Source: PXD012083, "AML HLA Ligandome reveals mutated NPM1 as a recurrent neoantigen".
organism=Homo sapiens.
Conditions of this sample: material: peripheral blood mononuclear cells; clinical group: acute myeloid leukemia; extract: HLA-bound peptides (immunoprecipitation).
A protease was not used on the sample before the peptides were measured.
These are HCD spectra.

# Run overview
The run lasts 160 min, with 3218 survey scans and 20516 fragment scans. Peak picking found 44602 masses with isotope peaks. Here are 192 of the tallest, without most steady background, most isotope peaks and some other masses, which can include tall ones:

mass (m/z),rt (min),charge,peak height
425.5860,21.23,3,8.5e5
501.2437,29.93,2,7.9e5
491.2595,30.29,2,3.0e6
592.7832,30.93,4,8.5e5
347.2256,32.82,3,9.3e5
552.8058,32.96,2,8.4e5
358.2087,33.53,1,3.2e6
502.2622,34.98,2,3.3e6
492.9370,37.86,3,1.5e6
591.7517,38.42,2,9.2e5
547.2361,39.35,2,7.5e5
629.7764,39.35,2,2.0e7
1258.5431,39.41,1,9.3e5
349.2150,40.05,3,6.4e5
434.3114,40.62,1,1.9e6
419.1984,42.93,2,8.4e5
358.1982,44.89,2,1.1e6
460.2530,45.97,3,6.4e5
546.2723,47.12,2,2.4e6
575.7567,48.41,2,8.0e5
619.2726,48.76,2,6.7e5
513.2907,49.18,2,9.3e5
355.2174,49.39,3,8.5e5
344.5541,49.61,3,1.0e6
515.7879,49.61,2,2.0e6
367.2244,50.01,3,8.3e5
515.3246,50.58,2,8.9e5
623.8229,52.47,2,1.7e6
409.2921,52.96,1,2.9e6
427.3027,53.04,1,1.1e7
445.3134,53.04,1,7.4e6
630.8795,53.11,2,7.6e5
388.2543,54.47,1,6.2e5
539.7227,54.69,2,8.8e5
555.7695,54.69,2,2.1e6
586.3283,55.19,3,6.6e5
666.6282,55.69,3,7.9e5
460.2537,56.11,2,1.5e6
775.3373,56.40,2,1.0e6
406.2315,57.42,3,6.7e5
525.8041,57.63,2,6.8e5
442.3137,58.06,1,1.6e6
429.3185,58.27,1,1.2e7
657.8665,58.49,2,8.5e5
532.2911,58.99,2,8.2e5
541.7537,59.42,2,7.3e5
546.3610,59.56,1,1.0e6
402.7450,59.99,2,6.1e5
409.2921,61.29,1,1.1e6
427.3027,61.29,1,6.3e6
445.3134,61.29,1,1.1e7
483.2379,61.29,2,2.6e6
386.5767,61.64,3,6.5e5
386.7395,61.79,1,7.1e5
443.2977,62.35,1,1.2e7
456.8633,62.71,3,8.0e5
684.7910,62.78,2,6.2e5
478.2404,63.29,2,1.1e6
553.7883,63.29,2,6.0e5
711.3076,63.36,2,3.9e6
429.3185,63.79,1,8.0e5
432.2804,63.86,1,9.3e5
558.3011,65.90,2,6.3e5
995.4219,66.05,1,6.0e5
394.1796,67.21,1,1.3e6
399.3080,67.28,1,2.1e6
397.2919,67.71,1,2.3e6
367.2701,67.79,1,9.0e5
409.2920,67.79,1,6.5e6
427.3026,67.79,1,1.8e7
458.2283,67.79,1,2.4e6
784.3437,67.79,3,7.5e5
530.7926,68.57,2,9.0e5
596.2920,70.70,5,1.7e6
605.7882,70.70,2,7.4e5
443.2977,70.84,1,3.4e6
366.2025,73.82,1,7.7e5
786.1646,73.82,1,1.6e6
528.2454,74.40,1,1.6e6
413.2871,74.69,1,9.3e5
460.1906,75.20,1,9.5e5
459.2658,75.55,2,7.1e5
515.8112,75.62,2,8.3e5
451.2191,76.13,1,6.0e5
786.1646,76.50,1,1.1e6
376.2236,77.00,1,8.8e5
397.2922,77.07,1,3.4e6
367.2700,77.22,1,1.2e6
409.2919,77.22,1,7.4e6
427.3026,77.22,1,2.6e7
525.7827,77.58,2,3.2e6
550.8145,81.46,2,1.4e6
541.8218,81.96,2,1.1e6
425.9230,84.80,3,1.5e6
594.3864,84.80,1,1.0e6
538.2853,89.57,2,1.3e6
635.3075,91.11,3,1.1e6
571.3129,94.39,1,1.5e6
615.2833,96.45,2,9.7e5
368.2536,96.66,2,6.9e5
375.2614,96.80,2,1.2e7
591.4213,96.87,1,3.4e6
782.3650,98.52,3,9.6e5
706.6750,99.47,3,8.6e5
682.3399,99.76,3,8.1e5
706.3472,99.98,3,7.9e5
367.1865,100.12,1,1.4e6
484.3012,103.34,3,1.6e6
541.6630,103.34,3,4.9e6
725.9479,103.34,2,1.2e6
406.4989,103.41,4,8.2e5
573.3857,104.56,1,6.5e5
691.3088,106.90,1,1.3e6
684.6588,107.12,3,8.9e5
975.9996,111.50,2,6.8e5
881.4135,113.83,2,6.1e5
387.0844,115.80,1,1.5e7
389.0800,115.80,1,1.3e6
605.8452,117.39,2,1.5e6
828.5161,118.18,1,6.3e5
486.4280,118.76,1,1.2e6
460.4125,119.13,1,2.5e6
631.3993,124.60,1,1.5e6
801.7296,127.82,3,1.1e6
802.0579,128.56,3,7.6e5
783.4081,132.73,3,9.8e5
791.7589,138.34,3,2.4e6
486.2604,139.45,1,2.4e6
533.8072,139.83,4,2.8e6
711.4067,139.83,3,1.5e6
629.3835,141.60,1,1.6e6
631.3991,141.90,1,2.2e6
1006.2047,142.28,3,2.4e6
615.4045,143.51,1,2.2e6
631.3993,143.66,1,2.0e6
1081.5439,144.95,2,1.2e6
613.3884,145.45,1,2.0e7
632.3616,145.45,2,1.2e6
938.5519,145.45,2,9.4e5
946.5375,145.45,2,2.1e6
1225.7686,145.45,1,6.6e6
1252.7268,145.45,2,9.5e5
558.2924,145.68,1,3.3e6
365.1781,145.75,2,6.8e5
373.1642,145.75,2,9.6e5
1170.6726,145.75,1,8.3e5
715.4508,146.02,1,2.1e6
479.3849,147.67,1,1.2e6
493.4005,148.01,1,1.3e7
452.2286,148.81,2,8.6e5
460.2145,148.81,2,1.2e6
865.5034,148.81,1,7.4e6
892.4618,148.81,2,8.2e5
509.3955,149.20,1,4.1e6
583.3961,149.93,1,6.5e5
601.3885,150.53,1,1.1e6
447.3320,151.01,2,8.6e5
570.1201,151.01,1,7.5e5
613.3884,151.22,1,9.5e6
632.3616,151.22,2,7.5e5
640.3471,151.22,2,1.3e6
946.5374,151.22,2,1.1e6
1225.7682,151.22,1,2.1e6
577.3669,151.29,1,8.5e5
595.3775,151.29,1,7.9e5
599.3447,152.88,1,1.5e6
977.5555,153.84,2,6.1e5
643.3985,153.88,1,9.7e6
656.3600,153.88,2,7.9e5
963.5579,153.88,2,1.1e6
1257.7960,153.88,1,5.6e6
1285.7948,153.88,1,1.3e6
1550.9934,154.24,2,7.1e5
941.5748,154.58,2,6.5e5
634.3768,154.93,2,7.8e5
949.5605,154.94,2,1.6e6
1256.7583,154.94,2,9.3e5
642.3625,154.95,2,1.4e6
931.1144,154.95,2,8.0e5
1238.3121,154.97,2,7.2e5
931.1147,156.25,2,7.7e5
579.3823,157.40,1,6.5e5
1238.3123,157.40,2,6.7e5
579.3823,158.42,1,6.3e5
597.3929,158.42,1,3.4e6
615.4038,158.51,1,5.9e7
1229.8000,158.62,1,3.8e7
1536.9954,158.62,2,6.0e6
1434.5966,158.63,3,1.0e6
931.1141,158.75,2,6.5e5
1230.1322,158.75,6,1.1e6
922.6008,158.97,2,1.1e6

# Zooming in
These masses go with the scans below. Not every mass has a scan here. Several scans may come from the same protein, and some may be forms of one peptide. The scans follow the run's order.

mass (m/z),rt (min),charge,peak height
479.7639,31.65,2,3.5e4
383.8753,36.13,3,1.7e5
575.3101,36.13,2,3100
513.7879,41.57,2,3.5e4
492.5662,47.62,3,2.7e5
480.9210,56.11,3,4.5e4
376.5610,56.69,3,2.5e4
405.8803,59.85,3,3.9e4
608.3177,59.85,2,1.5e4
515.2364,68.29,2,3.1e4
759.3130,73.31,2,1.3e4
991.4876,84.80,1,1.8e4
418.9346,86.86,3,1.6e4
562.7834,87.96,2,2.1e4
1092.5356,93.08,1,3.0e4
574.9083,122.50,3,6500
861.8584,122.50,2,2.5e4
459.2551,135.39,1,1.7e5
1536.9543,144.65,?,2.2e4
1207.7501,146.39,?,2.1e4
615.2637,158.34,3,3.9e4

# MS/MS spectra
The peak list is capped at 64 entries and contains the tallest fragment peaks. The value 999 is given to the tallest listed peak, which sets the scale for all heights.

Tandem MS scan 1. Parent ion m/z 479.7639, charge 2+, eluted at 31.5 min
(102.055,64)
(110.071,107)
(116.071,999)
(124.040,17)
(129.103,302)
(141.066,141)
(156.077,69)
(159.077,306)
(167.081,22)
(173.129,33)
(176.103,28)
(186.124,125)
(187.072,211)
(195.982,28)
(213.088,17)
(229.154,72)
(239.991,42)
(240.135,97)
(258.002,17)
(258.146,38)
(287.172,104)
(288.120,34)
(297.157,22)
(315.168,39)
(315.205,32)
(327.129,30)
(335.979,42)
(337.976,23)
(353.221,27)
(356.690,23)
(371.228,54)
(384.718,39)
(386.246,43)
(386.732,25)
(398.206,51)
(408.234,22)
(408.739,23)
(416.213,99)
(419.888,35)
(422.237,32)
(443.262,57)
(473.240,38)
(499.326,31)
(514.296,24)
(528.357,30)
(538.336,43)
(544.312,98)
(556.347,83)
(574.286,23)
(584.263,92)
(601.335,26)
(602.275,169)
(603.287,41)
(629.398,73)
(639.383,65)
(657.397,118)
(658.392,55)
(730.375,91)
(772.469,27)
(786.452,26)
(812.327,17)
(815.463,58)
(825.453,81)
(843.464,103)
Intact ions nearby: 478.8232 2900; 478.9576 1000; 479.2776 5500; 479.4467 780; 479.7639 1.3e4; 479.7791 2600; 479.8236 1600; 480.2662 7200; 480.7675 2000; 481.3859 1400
Sequences that fit: {"GETGKEKLP": "confident"}
Protein: Small ribosomal subunit protein uS17 (RPS11, P62280)
Peak identities:
  116.071 y1 +P
  229.154 y2 +L
  772.469 y7
  386.732 y7²⁺
  187.072 b2 +GE
  288.120 b3 +T
  473.240 b5 +GK
  602.275 b6 +E
  730.375 b7 +K
  843.464 b8 +L
  422.237 b8²⁺
  327.129 b4-H2O
  584.263 b6-H2O
  356.690 b7-H2O²⁺
  825.453 b8-H2O
  159.077 a2
  574.286 a6
  815.463 a8
  186.124 internal-GK
  240.135 internal-KE-H2O
  258.146 internal-KE
  287.172 internal-TGK
  297.157 internal-GKE-H2O
  315.168 internal-GKE
  353.221 internal-EKL-H2O
  371.228 internal-EKL
  416.213 internal-ETGK
  443.262 internal-GKEK
  499.326 internal-KEKL
  102.055 imm E

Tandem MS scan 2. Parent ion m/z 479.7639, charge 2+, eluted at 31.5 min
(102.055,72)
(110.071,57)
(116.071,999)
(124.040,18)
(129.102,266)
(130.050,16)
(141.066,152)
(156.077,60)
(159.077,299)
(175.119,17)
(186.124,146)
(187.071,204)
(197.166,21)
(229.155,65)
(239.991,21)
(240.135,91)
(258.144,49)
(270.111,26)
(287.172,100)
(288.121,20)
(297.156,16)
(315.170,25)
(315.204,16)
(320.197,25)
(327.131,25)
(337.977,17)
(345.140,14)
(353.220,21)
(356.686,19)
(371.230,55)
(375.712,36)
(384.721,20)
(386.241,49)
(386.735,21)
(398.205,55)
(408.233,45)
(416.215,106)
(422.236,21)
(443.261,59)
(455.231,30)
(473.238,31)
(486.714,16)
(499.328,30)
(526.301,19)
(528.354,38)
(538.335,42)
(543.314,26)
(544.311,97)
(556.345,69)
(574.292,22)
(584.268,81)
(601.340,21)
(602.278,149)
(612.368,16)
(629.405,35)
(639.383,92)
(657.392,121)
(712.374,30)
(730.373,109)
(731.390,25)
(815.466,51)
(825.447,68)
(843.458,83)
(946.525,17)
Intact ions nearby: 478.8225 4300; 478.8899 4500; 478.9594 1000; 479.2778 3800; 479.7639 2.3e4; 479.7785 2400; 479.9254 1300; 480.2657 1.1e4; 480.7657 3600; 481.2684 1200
The same precursor as scan 1 and at about the same time. Shared peaks include scan 1's b5, b6, b7, b8, b8²⁺, y1, y2 and y7²⁺.
Sequences that fit: {"GETGKEKLP": "confident"}
Protein: Small ribosomal subunit protein uS17 (RPS11, P62280)
Peak identities:
  116.071 y1 +P
  229.155 y2 +L
  386.735 y7²⁺
  187.071 b2 +GE
  288.121 b3 +T
  345.140 b4 +G
  473.238 b5 +K
  602.278 b6 +E
  730.373 b7 +K
  843.458 b8 +L
  422.236 b8²⁺
  270.111 b3-H2O
  327.131 b4-H2O
  455.231 b5-H2O
  584.268 b6-H2O
  356.686 b7-H2O²⁺
  825.447 b8-H2O
  159.077 a2
  815.466 a8
  186.124 internal-GK
  240.135 internal-KE-H2O
  258.144 internal-KE
  287.172 internal-TGK
  353.220 internal-EKL-H2O
  371.230 internal-EKL
  386.241 internal-KEK
  416.215 internal-ETGK
  443.261 internal-GKEK
  499.328 internal-KEKL
  102.055 imm E

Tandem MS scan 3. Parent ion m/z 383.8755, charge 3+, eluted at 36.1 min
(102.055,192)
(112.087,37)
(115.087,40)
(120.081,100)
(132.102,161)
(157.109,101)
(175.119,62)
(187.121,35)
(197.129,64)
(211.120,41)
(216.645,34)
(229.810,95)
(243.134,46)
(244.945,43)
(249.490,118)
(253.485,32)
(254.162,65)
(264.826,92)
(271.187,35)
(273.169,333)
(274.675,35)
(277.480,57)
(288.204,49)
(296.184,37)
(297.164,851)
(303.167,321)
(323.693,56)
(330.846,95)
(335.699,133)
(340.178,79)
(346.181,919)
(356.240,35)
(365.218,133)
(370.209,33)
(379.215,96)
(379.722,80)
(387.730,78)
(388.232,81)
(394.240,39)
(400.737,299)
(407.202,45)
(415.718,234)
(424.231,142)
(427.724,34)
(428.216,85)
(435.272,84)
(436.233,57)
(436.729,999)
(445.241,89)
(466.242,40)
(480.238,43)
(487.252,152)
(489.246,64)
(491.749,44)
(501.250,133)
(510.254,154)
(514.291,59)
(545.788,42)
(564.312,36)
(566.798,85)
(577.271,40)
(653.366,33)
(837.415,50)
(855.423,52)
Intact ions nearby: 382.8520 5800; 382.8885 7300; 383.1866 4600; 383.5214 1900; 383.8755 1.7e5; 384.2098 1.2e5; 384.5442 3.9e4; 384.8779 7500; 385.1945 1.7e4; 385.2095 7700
Sequences that fit: {"RRFARSDEL": "probable"}
Protein: Krueppel-like factor 10 (KLF10, Q13118)
Peak identities:
  132.102 y1 +L
  837.415 y7
  157.109 b2²⁺ +RR
  387.730 b6²⁺
  445.241 b7²⁺ +D
  243.134 y2-H2O
  296.184 b2-NH3
  514.291 b4-NH3
  335.699 b5-NH3²⁺
  379.215 b6-NH3²⁺
  436.233 b7-H2O²⁺
  436.729 b7-NH3²⁺
  501.250 b8-NH3²⁺
  102.055 imm E
  112.087 imm R-NH3
  120.081 imm F

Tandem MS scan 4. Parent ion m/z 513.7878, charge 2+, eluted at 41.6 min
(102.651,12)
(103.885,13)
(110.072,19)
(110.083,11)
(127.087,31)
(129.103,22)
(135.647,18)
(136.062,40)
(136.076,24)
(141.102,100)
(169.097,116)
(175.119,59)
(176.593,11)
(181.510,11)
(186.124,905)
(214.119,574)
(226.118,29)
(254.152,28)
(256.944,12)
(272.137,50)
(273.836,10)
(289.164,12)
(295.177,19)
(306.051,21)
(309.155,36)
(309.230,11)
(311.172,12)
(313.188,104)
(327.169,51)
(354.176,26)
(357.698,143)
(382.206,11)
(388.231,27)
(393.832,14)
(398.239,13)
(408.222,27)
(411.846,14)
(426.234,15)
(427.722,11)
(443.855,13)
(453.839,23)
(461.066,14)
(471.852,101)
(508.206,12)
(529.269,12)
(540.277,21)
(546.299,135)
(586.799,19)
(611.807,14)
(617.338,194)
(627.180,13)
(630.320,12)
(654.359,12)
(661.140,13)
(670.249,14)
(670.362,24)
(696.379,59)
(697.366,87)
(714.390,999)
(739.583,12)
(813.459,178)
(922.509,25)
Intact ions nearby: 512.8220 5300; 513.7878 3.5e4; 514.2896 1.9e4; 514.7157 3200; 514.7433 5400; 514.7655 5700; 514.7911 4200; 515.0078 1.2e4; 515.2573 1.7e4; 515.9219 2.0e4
Sequences that fit: {"NVVPAGTVNR": "confident"}
Protein: Serine/threonine-protein kinase LATS1 (LATS1, O95835)
Peak identities:
  175.119 y1 +R
  289.164 y2 +N
  388.231 y3 +V
  546.299 y5 +GT
  617.338 y6 +A
  714.390 y7 +P
  357.698 y7²⁺
  813.459 y8 +V
  214.119 b2 +NV
  313.188 b3 +V
  272.137 y2-NH3
  529.269 y5-NH3
  696.379 y7-H2O
  697.366 y7-NH3
  295.177 b3-H2O
  186.124 a2
  141.102 internal-PA-CO
  169.097 internal-PA
  226.118 internal-PAG
  327.169 internal-PAGT
  426.234 internal-PAGTV
  540.277 internal-PAGTVN

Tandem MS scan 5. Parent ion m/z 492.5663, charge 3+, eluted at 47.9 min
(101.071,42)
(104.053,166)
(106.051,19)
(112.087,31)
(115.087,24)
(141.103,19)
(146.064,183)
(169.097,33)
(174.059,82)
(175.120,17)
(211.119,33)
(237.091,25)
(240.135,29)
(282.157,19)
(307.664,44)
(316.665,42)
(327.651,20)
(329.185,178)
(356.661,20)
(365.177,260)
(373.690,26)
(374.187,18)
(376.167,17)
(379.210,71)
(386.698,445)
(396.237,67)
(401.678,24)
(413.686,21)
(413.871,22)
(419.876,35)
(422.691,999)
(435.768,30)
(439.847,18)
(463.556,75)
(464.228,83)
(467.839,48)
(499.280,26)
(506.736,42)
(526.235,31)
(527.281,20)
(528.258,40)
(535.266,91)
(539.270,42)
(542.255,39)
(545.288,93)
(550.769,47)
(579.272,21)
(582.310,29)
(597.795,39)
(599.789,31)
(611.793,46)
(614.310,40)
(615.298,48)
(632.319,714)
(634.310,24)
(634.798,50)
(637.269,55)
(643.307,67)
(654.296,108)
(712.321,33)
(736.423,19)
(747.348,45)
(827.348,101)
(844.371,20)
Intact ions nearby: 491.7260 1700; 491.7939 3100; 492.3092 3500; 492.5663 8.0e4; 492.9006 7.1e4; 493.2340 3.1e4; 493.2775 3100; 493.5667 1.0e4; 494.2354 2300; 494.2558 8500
Sequences that fit: {"(ac)-MQRRDDPAARMS": "confident"}
Protein: KH domain-containing, RNA-binding, signal transduction-associated protein 1 (KHDRBS1, Q07666)
Peak identities:
  106.051 y1 +S
  237.091 y2 +M
  464.228 y4 +AR
  535.266 y5 +A
  632.319 y6 +P
  316.665 y6²⁺
  747.348 y7 +D
  174.059 b1 +(ac)-M
  307.664 b4²⁺ +QRR
  365.177 b5²⁺ +D
  844.371 b6 +D
  422.691 b6²⁺
  506.736 b8²⁺ +PA
  542.255 b9²⁺ +A
  376.167 y3-NH3
  615.298 y6-NH3
  643.307 y11-NH3²⁺
  712.321 b5-NH3
  356.661 b5-NH3²⁺
  827.348 b6-NH3
  413.686 b6-H2O²⁺
  611.793 b10-NH3²⁺
  146.064 a1
  141.103 internal-PA-CO
  169.097 internal-PA
  240.135 internal-PAA
  396.237 internal-PAAR
  101.071 imm Q
  104.053 imm M
  112.087 imm R-NH3

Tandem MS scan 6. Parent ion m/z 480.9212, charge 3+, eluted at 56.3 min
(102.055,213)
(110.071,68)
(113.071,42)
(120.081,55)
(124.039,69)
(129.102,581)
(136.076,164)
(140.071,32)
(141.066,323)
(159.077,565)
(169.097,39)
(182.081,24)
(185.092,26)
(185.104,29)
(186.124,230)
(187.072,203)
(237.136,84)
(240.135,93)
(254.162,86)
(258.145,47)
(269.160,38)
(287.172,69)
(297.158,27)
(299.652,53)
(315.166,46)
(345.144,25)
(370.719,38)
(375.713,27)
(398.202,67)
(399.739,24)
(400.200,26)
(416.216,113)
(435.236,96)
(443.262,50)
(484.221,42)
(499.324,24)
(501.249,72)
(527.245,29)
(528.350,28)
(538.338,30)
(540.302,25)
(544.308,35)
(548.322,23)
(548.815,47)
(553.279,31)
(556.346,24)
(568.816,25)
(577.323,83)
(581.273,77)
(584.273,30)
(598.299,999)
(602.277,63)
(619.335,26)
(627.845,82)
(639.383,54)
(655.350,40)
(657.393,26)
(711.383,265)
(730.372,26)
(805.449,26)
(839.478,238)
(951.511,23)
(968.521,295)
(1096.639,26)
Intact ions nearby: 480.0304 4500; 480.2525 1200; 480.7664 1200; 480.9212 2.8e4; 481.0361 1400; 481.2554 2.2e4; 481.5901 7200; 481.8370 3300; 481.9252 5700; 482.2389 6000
Compared with scan 1, the neutral mass is about 482.23 Da heavier. The peaks in common include that scan's b2, b6 and b7. Shifted by that mass, divided by the ion's charge: that scan's y1 to 598.299 (y4 here), y2 to 711.383 (y5 here), y7²⁺ to 627.845 (y10²⁺ here).
Sequences that fit: {"GETGKEKLPRYY": "confident"}
Protein: Small ribosomal subunit protein uS17 (RPS11, P62280)
Peak identities:
  182.081 y1 +Y
  501.249 y3 +RY
  598.299 y4 +P
  299.652 y4²⁺
  711.383 y5 +L
  839.478 y6 +K
  968.521 y7 +E
  577.323 y9²⁺ +GK
  627.845 y10²⁺ +T
  187.072 b2 +GE
  345.144 b4 +TG
  602.277 b6 +KE
  730.372 b7 +K
  548.815 b10²⁺ +LPR
  484.221 y3-NH3
  581.273 y4-NH3
  619.335 y10-NH3²⁺
  584.273 b6-H2O
  540.302 b10-NH3²⁺
  159.077 a2
  186.124 internal-GK
  240.135 internal-KE-H2O
  254.162 internal-PR
  258.145 internal-KE
  269.160 internal-TGK-H2O
  287.172 internal-TGK
  297.158 internal-GKE-H2O
  315.166 internal-GKE
  416.216 internal-ETGK
  443.262 internal-GKEK
  499.324 internal-KEKL
  102.055 imm E
  136.076 imm Y

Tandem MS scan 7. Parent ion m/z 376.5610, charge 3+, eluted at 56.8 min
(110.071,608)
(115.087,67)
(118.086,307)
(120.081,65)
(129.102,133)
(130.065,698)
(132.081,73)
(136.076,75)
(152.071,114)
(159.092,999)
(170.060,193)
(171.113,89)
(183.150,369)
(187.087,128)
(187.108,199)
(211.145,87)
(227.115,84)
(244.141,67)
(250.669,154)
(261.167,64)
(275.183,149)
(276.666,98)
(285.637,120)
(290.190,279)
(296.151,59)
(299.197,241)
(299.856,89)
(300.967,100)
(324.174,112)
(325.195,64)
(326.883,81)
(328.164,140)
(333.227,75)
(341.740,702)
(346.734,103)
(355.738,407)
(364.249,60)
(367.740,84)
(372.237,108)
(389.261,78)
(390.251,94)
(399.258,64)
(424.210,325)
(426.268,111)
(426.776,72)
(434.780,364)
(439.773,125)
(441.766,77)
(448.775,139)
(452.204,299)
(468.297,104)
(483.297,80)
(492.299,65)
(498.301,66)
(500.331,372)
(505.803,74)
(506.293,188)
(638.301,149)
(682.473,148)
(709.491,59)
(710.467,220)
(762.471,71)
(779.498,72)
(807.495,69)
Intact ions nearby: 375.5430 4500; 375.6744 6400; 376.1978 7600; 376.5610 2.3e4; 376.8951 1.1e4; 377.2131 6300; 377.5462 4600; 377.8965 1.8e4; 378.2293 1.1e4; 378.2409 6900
Sequences that fit: {"SRKKPIWNV": "confident"}
Protein: Sterol O-acyltransferase 1 (SOAT1, P35610)
Peak identities:
  118.086 y1 +V
  244.141 b2 +SR
  372.237 b3 +K
  500.331 b4 +K
  250.669 b4²⁺
  299.197 b5²⁺ +P
  710.467 b6 +I
  355.738 b6²⁺
  448.775 b7²⁺ +W
  505.803 b8²⁺ +N
  227.115 b2-NH3
  290.190 b5-H2O²⁺
  346.734 b6-H2O²⁺
  439.773 b7-H2O²⁺
  682.473 a6
  159.092 imm W

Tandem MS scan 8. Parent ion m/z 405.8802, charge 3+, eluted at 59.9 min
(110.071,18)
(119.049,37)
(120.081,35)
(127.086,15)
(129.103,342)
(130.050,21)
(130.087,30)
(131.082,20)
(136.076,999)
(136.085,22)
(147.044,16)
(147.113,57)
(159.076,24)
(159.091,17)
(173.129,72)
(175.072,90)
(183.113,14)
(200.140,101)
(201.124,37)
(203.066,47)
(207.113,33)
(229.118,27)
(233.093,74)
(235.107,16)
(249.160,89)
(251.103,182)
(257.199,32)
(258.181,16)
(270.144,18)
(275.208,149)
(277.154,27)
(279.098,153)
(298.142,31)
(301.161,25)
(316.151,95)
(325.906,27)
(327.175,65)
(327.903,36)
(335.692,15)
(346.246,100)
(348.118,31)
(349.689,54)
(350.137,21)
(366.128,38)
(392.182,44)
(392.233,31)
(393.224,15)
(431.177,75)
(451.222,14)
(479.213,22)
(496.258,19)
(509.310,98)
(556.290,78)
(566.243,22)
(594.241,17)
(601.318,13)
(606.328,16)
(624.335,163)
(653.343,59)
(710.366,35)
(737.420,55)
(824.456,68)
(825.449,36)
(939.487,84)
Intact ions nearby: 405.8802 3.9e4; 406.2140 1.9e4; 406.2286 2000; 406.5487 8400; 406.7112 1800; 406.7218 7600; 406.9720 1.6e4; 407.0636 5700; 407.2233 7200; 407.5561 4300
Sequences that fit: {"IYDSLDYAKK": "confident"}
Protein: Small ribosomal subunit protein eS24 (RPS24, P62847)
Peak identities:
  147.113 y1 +K
  275.208 y2 +K
  346.246 y3 +A
  509.310 y4 +Y
  624.335 y5 +D
  737.420 y6 +L
  824.456 y7 +S
  939.487 y8 +D
  277.154 b2 +IY
  392.182 b3 +D
  479.213 b4 +S
  129.103 y1-H2O
  130.087 y1-NH3
  257.199 y2-H2O
  258.181 y2-NH3
  606.328 y5-H2O
  249.160 a2
  451.222 a4
  173.129 internal-SL-CO
  175.072 internal-DS-CO
  183.113 internal-SL-H2O
  200.140 internal-AK
  201.124 internal-SL
  203.066 internal-DS
  207.113 internal-YA-CO
  229.118 internal-LD
  235.107 internal-YA
  251.103 internal-YD-CO
  279.098 internal-YD
  298.142 internal-DSL-H2O
  316.151 internal-DSL
  348.118 internal-YDS-H2O
  350.137 internal-DYA
  366.128 internal-YDS
  431.177 internal-DSLD
  136.076 imm Y

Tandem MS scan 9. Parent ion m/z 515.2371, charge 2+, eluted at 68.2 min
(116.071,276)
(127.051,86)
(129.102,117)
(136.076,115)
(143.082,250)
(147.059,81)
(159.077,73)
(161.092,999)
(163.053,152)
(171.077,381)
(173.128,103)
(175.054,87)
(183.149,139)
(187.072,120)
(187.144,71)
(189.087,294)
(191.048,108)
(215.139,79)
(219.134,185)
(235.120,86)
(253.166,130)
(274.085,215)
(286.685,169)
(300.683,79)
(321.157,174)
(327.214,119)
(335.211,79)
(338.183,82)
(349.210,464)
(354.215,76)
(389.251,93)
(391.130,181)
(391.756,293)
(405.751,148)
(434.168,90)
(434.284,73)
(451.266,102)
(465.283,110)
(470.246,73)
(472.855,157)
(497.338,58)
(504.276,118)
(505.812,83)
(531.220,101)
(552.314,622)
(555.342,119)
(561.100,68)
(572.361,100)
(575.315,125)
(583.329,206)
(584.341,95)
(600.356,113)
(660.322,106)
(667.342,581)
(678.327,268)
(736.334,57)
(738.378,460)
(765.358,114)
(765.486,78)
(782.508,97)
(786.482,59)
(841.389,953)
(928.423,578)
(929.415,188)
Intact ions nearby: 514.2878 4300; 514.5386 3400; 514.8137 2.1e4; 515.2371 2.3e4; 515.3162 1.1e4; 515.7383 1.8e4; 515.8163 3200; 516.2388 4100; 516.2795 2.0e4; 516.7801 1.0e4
Sequences that fit: {"TSCADTLRY": "confident"}
Protein: E3 ubiquitin-protein ligase MGRN1 (MGRN1, O60291)
Peak identities:
  338.183 y2 +RY
  451.266 y3 +L
  552.314 y4 +T
  667.342 y5 +D
  738.378 y6 +A
  841.389 y7 +C
  928.423 y8 +S
  189.087 b2 +TS
  321.157 y2-NH3
  171.077 b2-H2O
  274.085 b3-H2O
  161.092 a2
  147.059 internal-CA-CO
  159.077 internal-AD-CO
  163.053 internal-SC-CO
  175.054 internal-CA
  187.072 internal-AD
  187.144 internal-TL-CO
  191.048 internal-SC
  215.139 internal-TL
  391.130 internal-CADT
  136.076 imm Y

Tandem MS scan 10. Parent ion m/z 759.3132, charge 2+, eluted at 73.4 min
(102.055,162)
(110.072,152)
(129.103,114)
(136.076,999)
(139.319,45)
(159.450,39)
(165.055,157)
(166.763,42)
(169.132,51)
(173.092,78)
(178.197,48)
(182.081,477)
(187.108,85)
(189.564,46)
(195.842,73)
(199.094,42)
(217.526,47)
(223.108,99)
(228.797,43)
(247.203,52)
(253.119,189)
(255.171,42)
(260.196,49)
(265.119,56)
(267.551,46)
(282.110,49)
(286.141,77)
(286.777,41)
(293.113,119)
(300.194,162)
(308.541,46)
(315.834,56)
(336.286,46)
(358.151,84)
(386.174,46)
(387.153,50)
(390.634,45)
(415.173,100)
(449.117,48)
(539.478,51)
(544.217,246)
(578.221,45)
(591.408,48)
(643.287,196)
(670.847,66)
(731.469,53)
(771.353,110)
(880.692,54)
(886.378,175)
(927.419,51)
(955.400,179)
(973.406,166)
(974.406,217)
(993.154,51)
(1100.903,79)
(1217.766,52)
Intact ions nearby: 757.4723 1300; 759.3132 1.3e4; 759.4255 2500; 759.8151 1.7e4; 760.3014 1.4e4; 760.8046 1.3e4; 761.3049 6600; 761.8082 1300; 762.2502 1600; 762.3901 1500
Sequences that fit: {"YGHGEVQDSYEAY": "confident"}
Protein: KH domain-containing, RNA-binding, signal transduction-associated protein 1 (KHDRBS1, Q07666)
Peak identities:
  182.081 y1 +Y
  253.119 y2 +A
  974.406 y8
  358.151 b3 +YGH
  415.173 b4 +G
  544.217 b5 +E
  643.287 b6 +V
  771.353 b7 +Q
  386.174 b7²⁺
  886.378 b8 +D
  973.406 b9 +S
  955.400 b9-H2O
  265.119 internal-YE-CO
  286.141 internal-GEV
  293.113 internal-YE
  102.055 imm E
  110.072 imm H
  136.076 imm Y

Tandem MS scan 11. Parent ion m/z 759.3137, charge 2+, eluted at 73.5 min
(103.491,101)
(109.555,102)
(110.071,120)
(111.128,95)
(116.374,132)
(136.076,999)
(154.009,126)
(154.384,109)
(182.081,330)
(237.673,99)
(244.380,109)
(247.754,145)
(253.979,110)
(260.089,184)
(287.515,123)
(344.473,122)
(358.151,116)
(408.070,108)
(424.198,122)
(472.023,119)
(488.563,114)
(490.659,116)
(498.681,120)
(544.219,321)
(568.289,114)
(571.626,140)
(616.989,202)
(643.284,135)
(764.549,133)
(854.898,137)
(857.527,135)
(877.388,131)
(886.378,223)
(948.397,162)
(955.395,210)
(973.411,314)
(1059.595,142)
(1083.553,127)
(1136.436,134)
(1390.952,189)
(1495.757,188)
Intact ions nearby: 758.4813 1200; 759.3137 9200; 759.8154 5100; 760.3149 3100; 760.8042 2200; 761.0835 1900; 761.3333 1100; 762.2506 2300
Same precursor as scan 10 and at about the same time. Recurring here: that scan's b3, b5, b6, b8, b9 and y1.
Sequences that fit: {"YGHGEVQDSYEAY": "confident"}
Protein: KH domain-containing, RNA-binding, signal transduction-associated protein 1 (KHDRBS1, Q07666)
Peak identities:
  182.081 y1 +Y
  358.151 b3 +YGH
  544.219 b5 +GE
  643.284 b6 +V
  886.378 b8 +QD
  973.411 b9 +S
  955.395 b9-H2O
  110.071 imm H
  136.076 imm Y

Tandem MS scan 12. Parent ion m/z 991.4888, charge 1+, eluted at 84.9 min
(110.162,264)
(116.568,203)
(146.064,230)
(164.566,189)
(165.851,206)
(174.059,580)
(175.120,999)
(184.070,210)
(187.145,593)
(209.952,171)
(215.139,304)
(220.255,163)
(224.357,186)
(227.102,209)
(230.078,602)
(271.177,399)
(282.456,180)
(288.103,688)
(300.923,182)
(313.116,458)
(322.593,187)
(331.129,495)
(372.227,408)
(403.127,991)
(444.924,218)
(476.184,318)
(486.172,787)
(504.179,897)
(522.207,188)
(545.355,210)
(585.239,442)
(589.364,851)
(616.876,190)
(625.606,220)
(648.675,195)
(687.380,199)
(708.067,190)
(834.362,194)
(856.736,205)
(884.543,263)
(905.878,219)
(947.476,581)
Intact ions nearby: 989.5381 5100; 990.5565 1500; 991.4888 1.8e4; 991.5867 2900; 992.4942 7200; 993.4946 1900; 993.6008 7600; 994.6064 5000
Sequences that fit: {"(ac)-MNDTVTIR": "confident"}
Protein: Small ribosomal subunit protein eS24 (RPS24, P62847)
Peak identities:
  175.120 y1 +R
  589.364 y5
  174.059 b1 +(ac)-M
  288.103 b2 +N
  403.127 b3 +D
  504.179 b4 +T
  687.380 y6-NH3
  486.172 b4-H2O
  585.239 b5-H2O
  146.064 a1
  476.184 a4
  187.145 internal-TI-CO
  215.139 internal-TI
  230.078 internal-ND

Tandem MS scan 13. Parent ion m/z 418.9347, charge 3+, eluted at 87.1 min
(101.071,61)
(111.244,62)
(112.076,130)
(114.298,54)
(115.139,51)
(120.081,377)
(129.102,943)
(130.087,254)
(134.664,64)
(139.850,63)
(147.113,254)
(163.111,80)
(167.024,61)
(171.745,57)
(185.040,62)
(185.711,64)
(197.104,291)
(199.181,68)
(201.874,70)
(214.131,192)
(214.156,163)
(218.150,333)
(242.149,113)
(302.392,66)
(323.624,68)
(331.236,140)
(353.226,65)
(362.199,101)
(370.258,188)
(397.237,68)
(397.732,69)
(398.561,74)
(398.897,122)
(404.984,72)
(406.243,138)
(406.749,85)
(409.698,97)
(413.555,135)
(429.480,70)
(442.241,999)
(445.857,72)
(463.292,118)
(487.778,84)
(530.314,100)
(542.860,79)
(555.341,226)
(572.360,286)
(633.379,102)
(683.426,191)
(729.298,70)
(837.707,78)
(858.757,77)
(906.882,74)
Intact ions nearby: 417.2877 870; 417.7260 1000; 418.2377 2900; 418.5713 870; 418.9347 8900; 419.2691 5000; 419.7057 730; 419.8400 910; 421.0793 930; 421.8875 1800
Sequences that fit: {"GRIDIKQLIAK": "confident"}
Protein: Sterol O-acyltransferase 1 (SOAT1, P35610)
Peak identities:
  147.113 y1 +K
  218.150 y2 +A
  331.236 y3 +I
  214.131 b2 +GR
  442.241 b4 +ID
  683.426 b6 +IK
  406.243 b7²⁺ +Q
  129.102 y1-H2O
  130.087 y1-NH3
  197.104 b2-NH3
  397.237 b7-H2O²⁺
  397.732 b7-NH3²⁺
  101.071 imm Q

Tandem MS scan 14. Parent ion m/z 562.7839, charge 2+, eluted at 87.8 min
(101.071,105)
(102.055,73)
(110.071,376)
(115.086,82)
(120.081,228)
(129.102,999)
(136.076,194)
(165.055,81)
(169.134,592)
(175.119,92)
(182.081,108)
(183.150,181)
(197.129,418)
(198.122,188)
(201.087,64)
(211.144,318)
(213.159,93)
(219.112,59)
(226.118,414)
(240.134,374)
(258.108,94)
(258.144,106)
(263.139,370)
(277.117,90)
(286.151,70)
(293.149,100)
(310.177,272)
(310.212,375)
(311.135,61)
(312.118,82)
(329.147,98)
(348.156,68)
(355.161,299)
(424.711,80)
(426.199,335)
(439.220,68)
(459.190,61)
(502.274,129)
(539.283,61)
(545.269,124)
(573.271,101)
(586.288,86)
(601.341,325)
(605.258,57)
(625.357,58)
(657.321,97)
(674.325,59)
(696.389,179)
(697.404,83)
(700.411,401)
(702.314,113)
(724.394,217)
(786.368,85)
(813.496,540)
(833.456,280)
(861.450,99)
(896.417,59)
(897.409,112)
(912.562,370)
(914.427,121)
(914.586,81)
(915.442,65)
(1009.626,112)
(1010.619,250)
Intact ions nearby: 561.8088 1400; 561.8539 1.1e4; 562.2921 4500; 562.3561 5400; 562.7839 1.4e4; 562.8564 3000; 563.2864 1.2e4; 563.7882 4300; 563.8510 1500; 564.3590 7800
Sequences that fit: {"LPQEAFEKY": "confident"}
Protein: Structural maintenance of chromosomes protein 3 (SMC3, Q9UQE7)
Peak identities:
  182.081 y1 +Y
  310.177 y2 +K
  439.220 y3 +E
  586.288 y4 +F
  657.321 y5 +A
  786.368 y6 +E
  914.427 y7 +Q
  211.144 b2 +LP
  539.283 b5 +QEA
  293.149 y2-NH3
  896.417 y7-H2O
  897.409 y7-NH3
  183.150 a2
  101.071 imm Q
  102.055 imm E
  120.081 imm F
  136.076 imm Y
Likely co-fragmented peptide: IPVLVVQAQR (2+), giving y1 175.119, b3 310.212, y4 502.274, y5 601.341, y6 700.411, y7 813.496, y8 912.562

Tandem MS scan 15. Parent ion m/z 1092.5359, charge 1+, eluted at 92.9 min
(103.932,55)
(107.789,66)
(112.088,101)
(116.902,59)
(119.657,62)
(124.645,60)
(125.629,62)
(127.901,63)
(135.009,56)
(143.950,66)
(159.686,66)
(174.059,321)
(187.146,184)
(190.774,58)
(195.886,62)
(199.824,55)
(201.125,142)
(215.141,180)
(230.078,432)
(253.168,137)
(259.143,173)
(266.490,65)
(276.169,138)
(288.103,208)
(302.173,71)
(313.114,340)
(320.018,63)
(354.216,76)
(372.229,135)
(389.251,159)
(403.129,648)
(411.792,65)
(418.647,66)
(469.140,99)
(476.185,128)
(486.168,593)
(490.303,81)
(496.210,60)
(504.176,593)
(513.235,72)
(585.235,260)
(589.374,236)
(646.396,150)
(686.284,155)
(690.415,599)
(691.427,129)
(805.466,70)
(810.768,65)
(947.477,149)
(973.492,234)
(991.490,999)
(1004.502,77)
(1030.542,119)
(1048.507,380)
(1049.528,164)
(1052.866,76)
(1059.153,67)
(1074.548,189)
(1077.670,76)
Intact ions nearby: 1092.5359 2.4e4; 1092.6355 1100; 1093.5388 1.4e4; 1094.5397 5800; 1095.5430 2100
Relative to scan 12, this peptide measures about 101.05 Da heavier. The peaks in common include scan 12's b1, b2, b3 and b4. Shifted by that mass: that scan's y1 to 276.169 (y2 here), y5 to 690.415 (y6 here).
Sequences that fit: {"(ac)-MNDTVTIRT": "confident"}
Protein: Small ribosomal subunit protein eS24 (RPS24, P62847)
Peak identities:
  276.169 y2 +RT
  389.251 y3 +I
  490.303 y4 +T
  589.374 y5 +V
  690.415 y6 +T
  174.059 b1 +(ac)-M
  288.103 b2 +N
  403.129 b3 +D
  504.176 b4 +T
  973.492 b8
  486.168 b4-H2O
  585.235 b5-H2O
  686.284 b6-H2O
  476.185 a4
  1074.548 precursor-H2O
  187.146 internal-TI-CO
  201.125 internal-TV
  215.141 internal-TI
  230.078 internal-ND
  302.173 internal-TVT
  112.088 imm R-NH3

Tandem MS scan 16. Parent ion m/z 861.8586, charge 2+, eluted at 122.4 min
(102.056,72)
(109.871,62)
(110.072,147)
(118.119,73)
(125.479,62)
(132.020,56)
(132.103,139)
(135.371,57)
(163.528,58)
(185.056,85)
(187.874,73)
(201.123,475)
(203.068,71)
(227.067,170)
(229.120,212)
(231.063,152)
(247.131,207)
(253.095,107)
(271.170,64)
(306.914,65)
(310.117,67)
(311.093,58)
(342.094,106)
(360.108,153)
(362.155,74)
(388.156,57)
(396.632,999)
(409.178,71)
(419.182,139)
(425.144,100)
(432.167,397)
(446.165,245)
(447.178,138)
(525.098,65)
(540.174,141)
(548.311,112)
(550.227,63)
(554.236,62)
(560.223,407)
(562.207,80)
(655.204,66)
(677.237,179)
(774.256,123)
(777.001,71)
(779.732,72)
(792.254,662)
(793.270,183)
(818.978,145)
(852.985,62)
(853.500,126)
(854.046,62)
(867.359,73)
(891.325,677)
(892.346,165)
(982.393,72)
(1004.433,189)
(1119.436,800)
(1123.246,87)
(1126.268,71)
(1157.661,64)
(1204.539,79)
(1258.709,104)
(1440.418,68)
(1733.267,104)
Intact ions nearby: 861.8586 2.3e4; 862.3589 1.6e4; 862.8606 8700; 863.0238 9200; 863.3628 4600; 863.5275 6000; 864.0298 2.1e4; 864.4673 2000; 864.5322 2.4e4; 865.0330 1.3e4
Sequences that fit: {"HDGHDDDVIDIEDDL": "confident"}
Protein: Calnexin (CANX, P27824)
Peak identities:
  132.103 y1 +L
  247.131 y2 +D
  362.155 y3 +D
  253.095 b2 +HD
  310.117 b3 +G
  447.178 b4 +H
  562.207 b5 +D
  677.237 b6 +D
  792.254 b7 +D
  396.632 b7²⁺
  891.325 b8 +V
  446.165 b8²⁺
  1119.436 b10 +ID
  560.223 b10²⁺
  229.120 y2-H2O
  774.256 b7-H2O
  419.182 a4
  203.068 internal-DD-CO
  231.063 internal-DD
  342.094 internal-EDD-H2O
  360.108 internal-EDD
  425.144 internal-DGHD
  102.056 imm E
  110.072 imm H

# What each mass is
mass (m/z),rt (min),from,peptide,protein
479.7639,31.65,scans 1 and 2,GETGKEKLP,RPS11
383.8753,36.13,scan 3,RRFARSDEL,KLF10
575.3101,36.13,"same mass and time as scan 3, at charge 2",RRFARSDEL,KLF10
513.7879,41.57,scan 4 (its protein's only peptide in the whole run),NVVPAGTVNR,LATS1 (rests on one peptide)
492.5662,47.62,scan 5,(ac)-MQRRDDPAARMS,KHDRBS1
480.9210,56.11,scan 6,GETGKEKLPRYY,RPS11
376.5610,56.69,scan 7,SRKKPIWNV,SOAT1
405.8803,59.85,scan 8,IYDSLDYAKK,RPS24
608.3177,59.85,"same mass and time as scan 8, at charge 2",IYDSLDYAKK,RPS24
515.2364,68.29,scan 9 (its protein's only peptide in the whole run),TSCADTLRY,MGRN1 (rests on one peptide)
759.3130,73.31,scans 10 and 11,YGHGEVQDSYEAY,KHDRBS1
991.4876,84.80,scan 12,(ac)-MNDTVTIR,RPS24
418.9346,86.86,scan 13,GRIDIKQLIAK,SOAT1
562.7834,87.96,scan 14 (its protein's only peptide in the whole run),LPQEAFEKY,SMC3 (rests on one peptide)
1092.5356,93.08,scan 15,(ac)-MNDTVTIRT,RPS24
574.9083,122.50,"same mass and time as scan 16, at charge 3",HDGHDDDVIDIEDDL,CANX
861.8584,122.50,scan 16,HDGHDDDVIDIEDDL,CANX
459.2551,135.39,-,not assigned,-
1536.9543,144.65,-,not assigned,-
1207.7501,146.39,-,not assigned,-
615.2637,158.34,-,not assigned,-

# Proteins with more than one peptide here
- Scans 1, 2 and 6: 2 peptides of Small ribosomal subunit protein uS17 (RPS11, P62280). These scans cover residues 26-37 of its 158 residues.
- Scans 5, 10 and 11: 2 peptides of KH domain-containing, RNA-binding, signal transduction-associated protein 1 (KHDRBS1, Q07666). These scans cover residues 1-12 and 399-411 of its 443 residues.
- Scans 7 and 13: 2 peptides of Sterol O-acyltransferase 1 (SOAT1, P35610). These scans cover residues 40-50 and 493-501 of its 550 residues.
- Scans 8, 12 and 15: 3 peptides of Small ribosomal subunit protein eS24 (RPS24, P62847). These scans cover residues 1-9 and 75-84 of its 133 residues.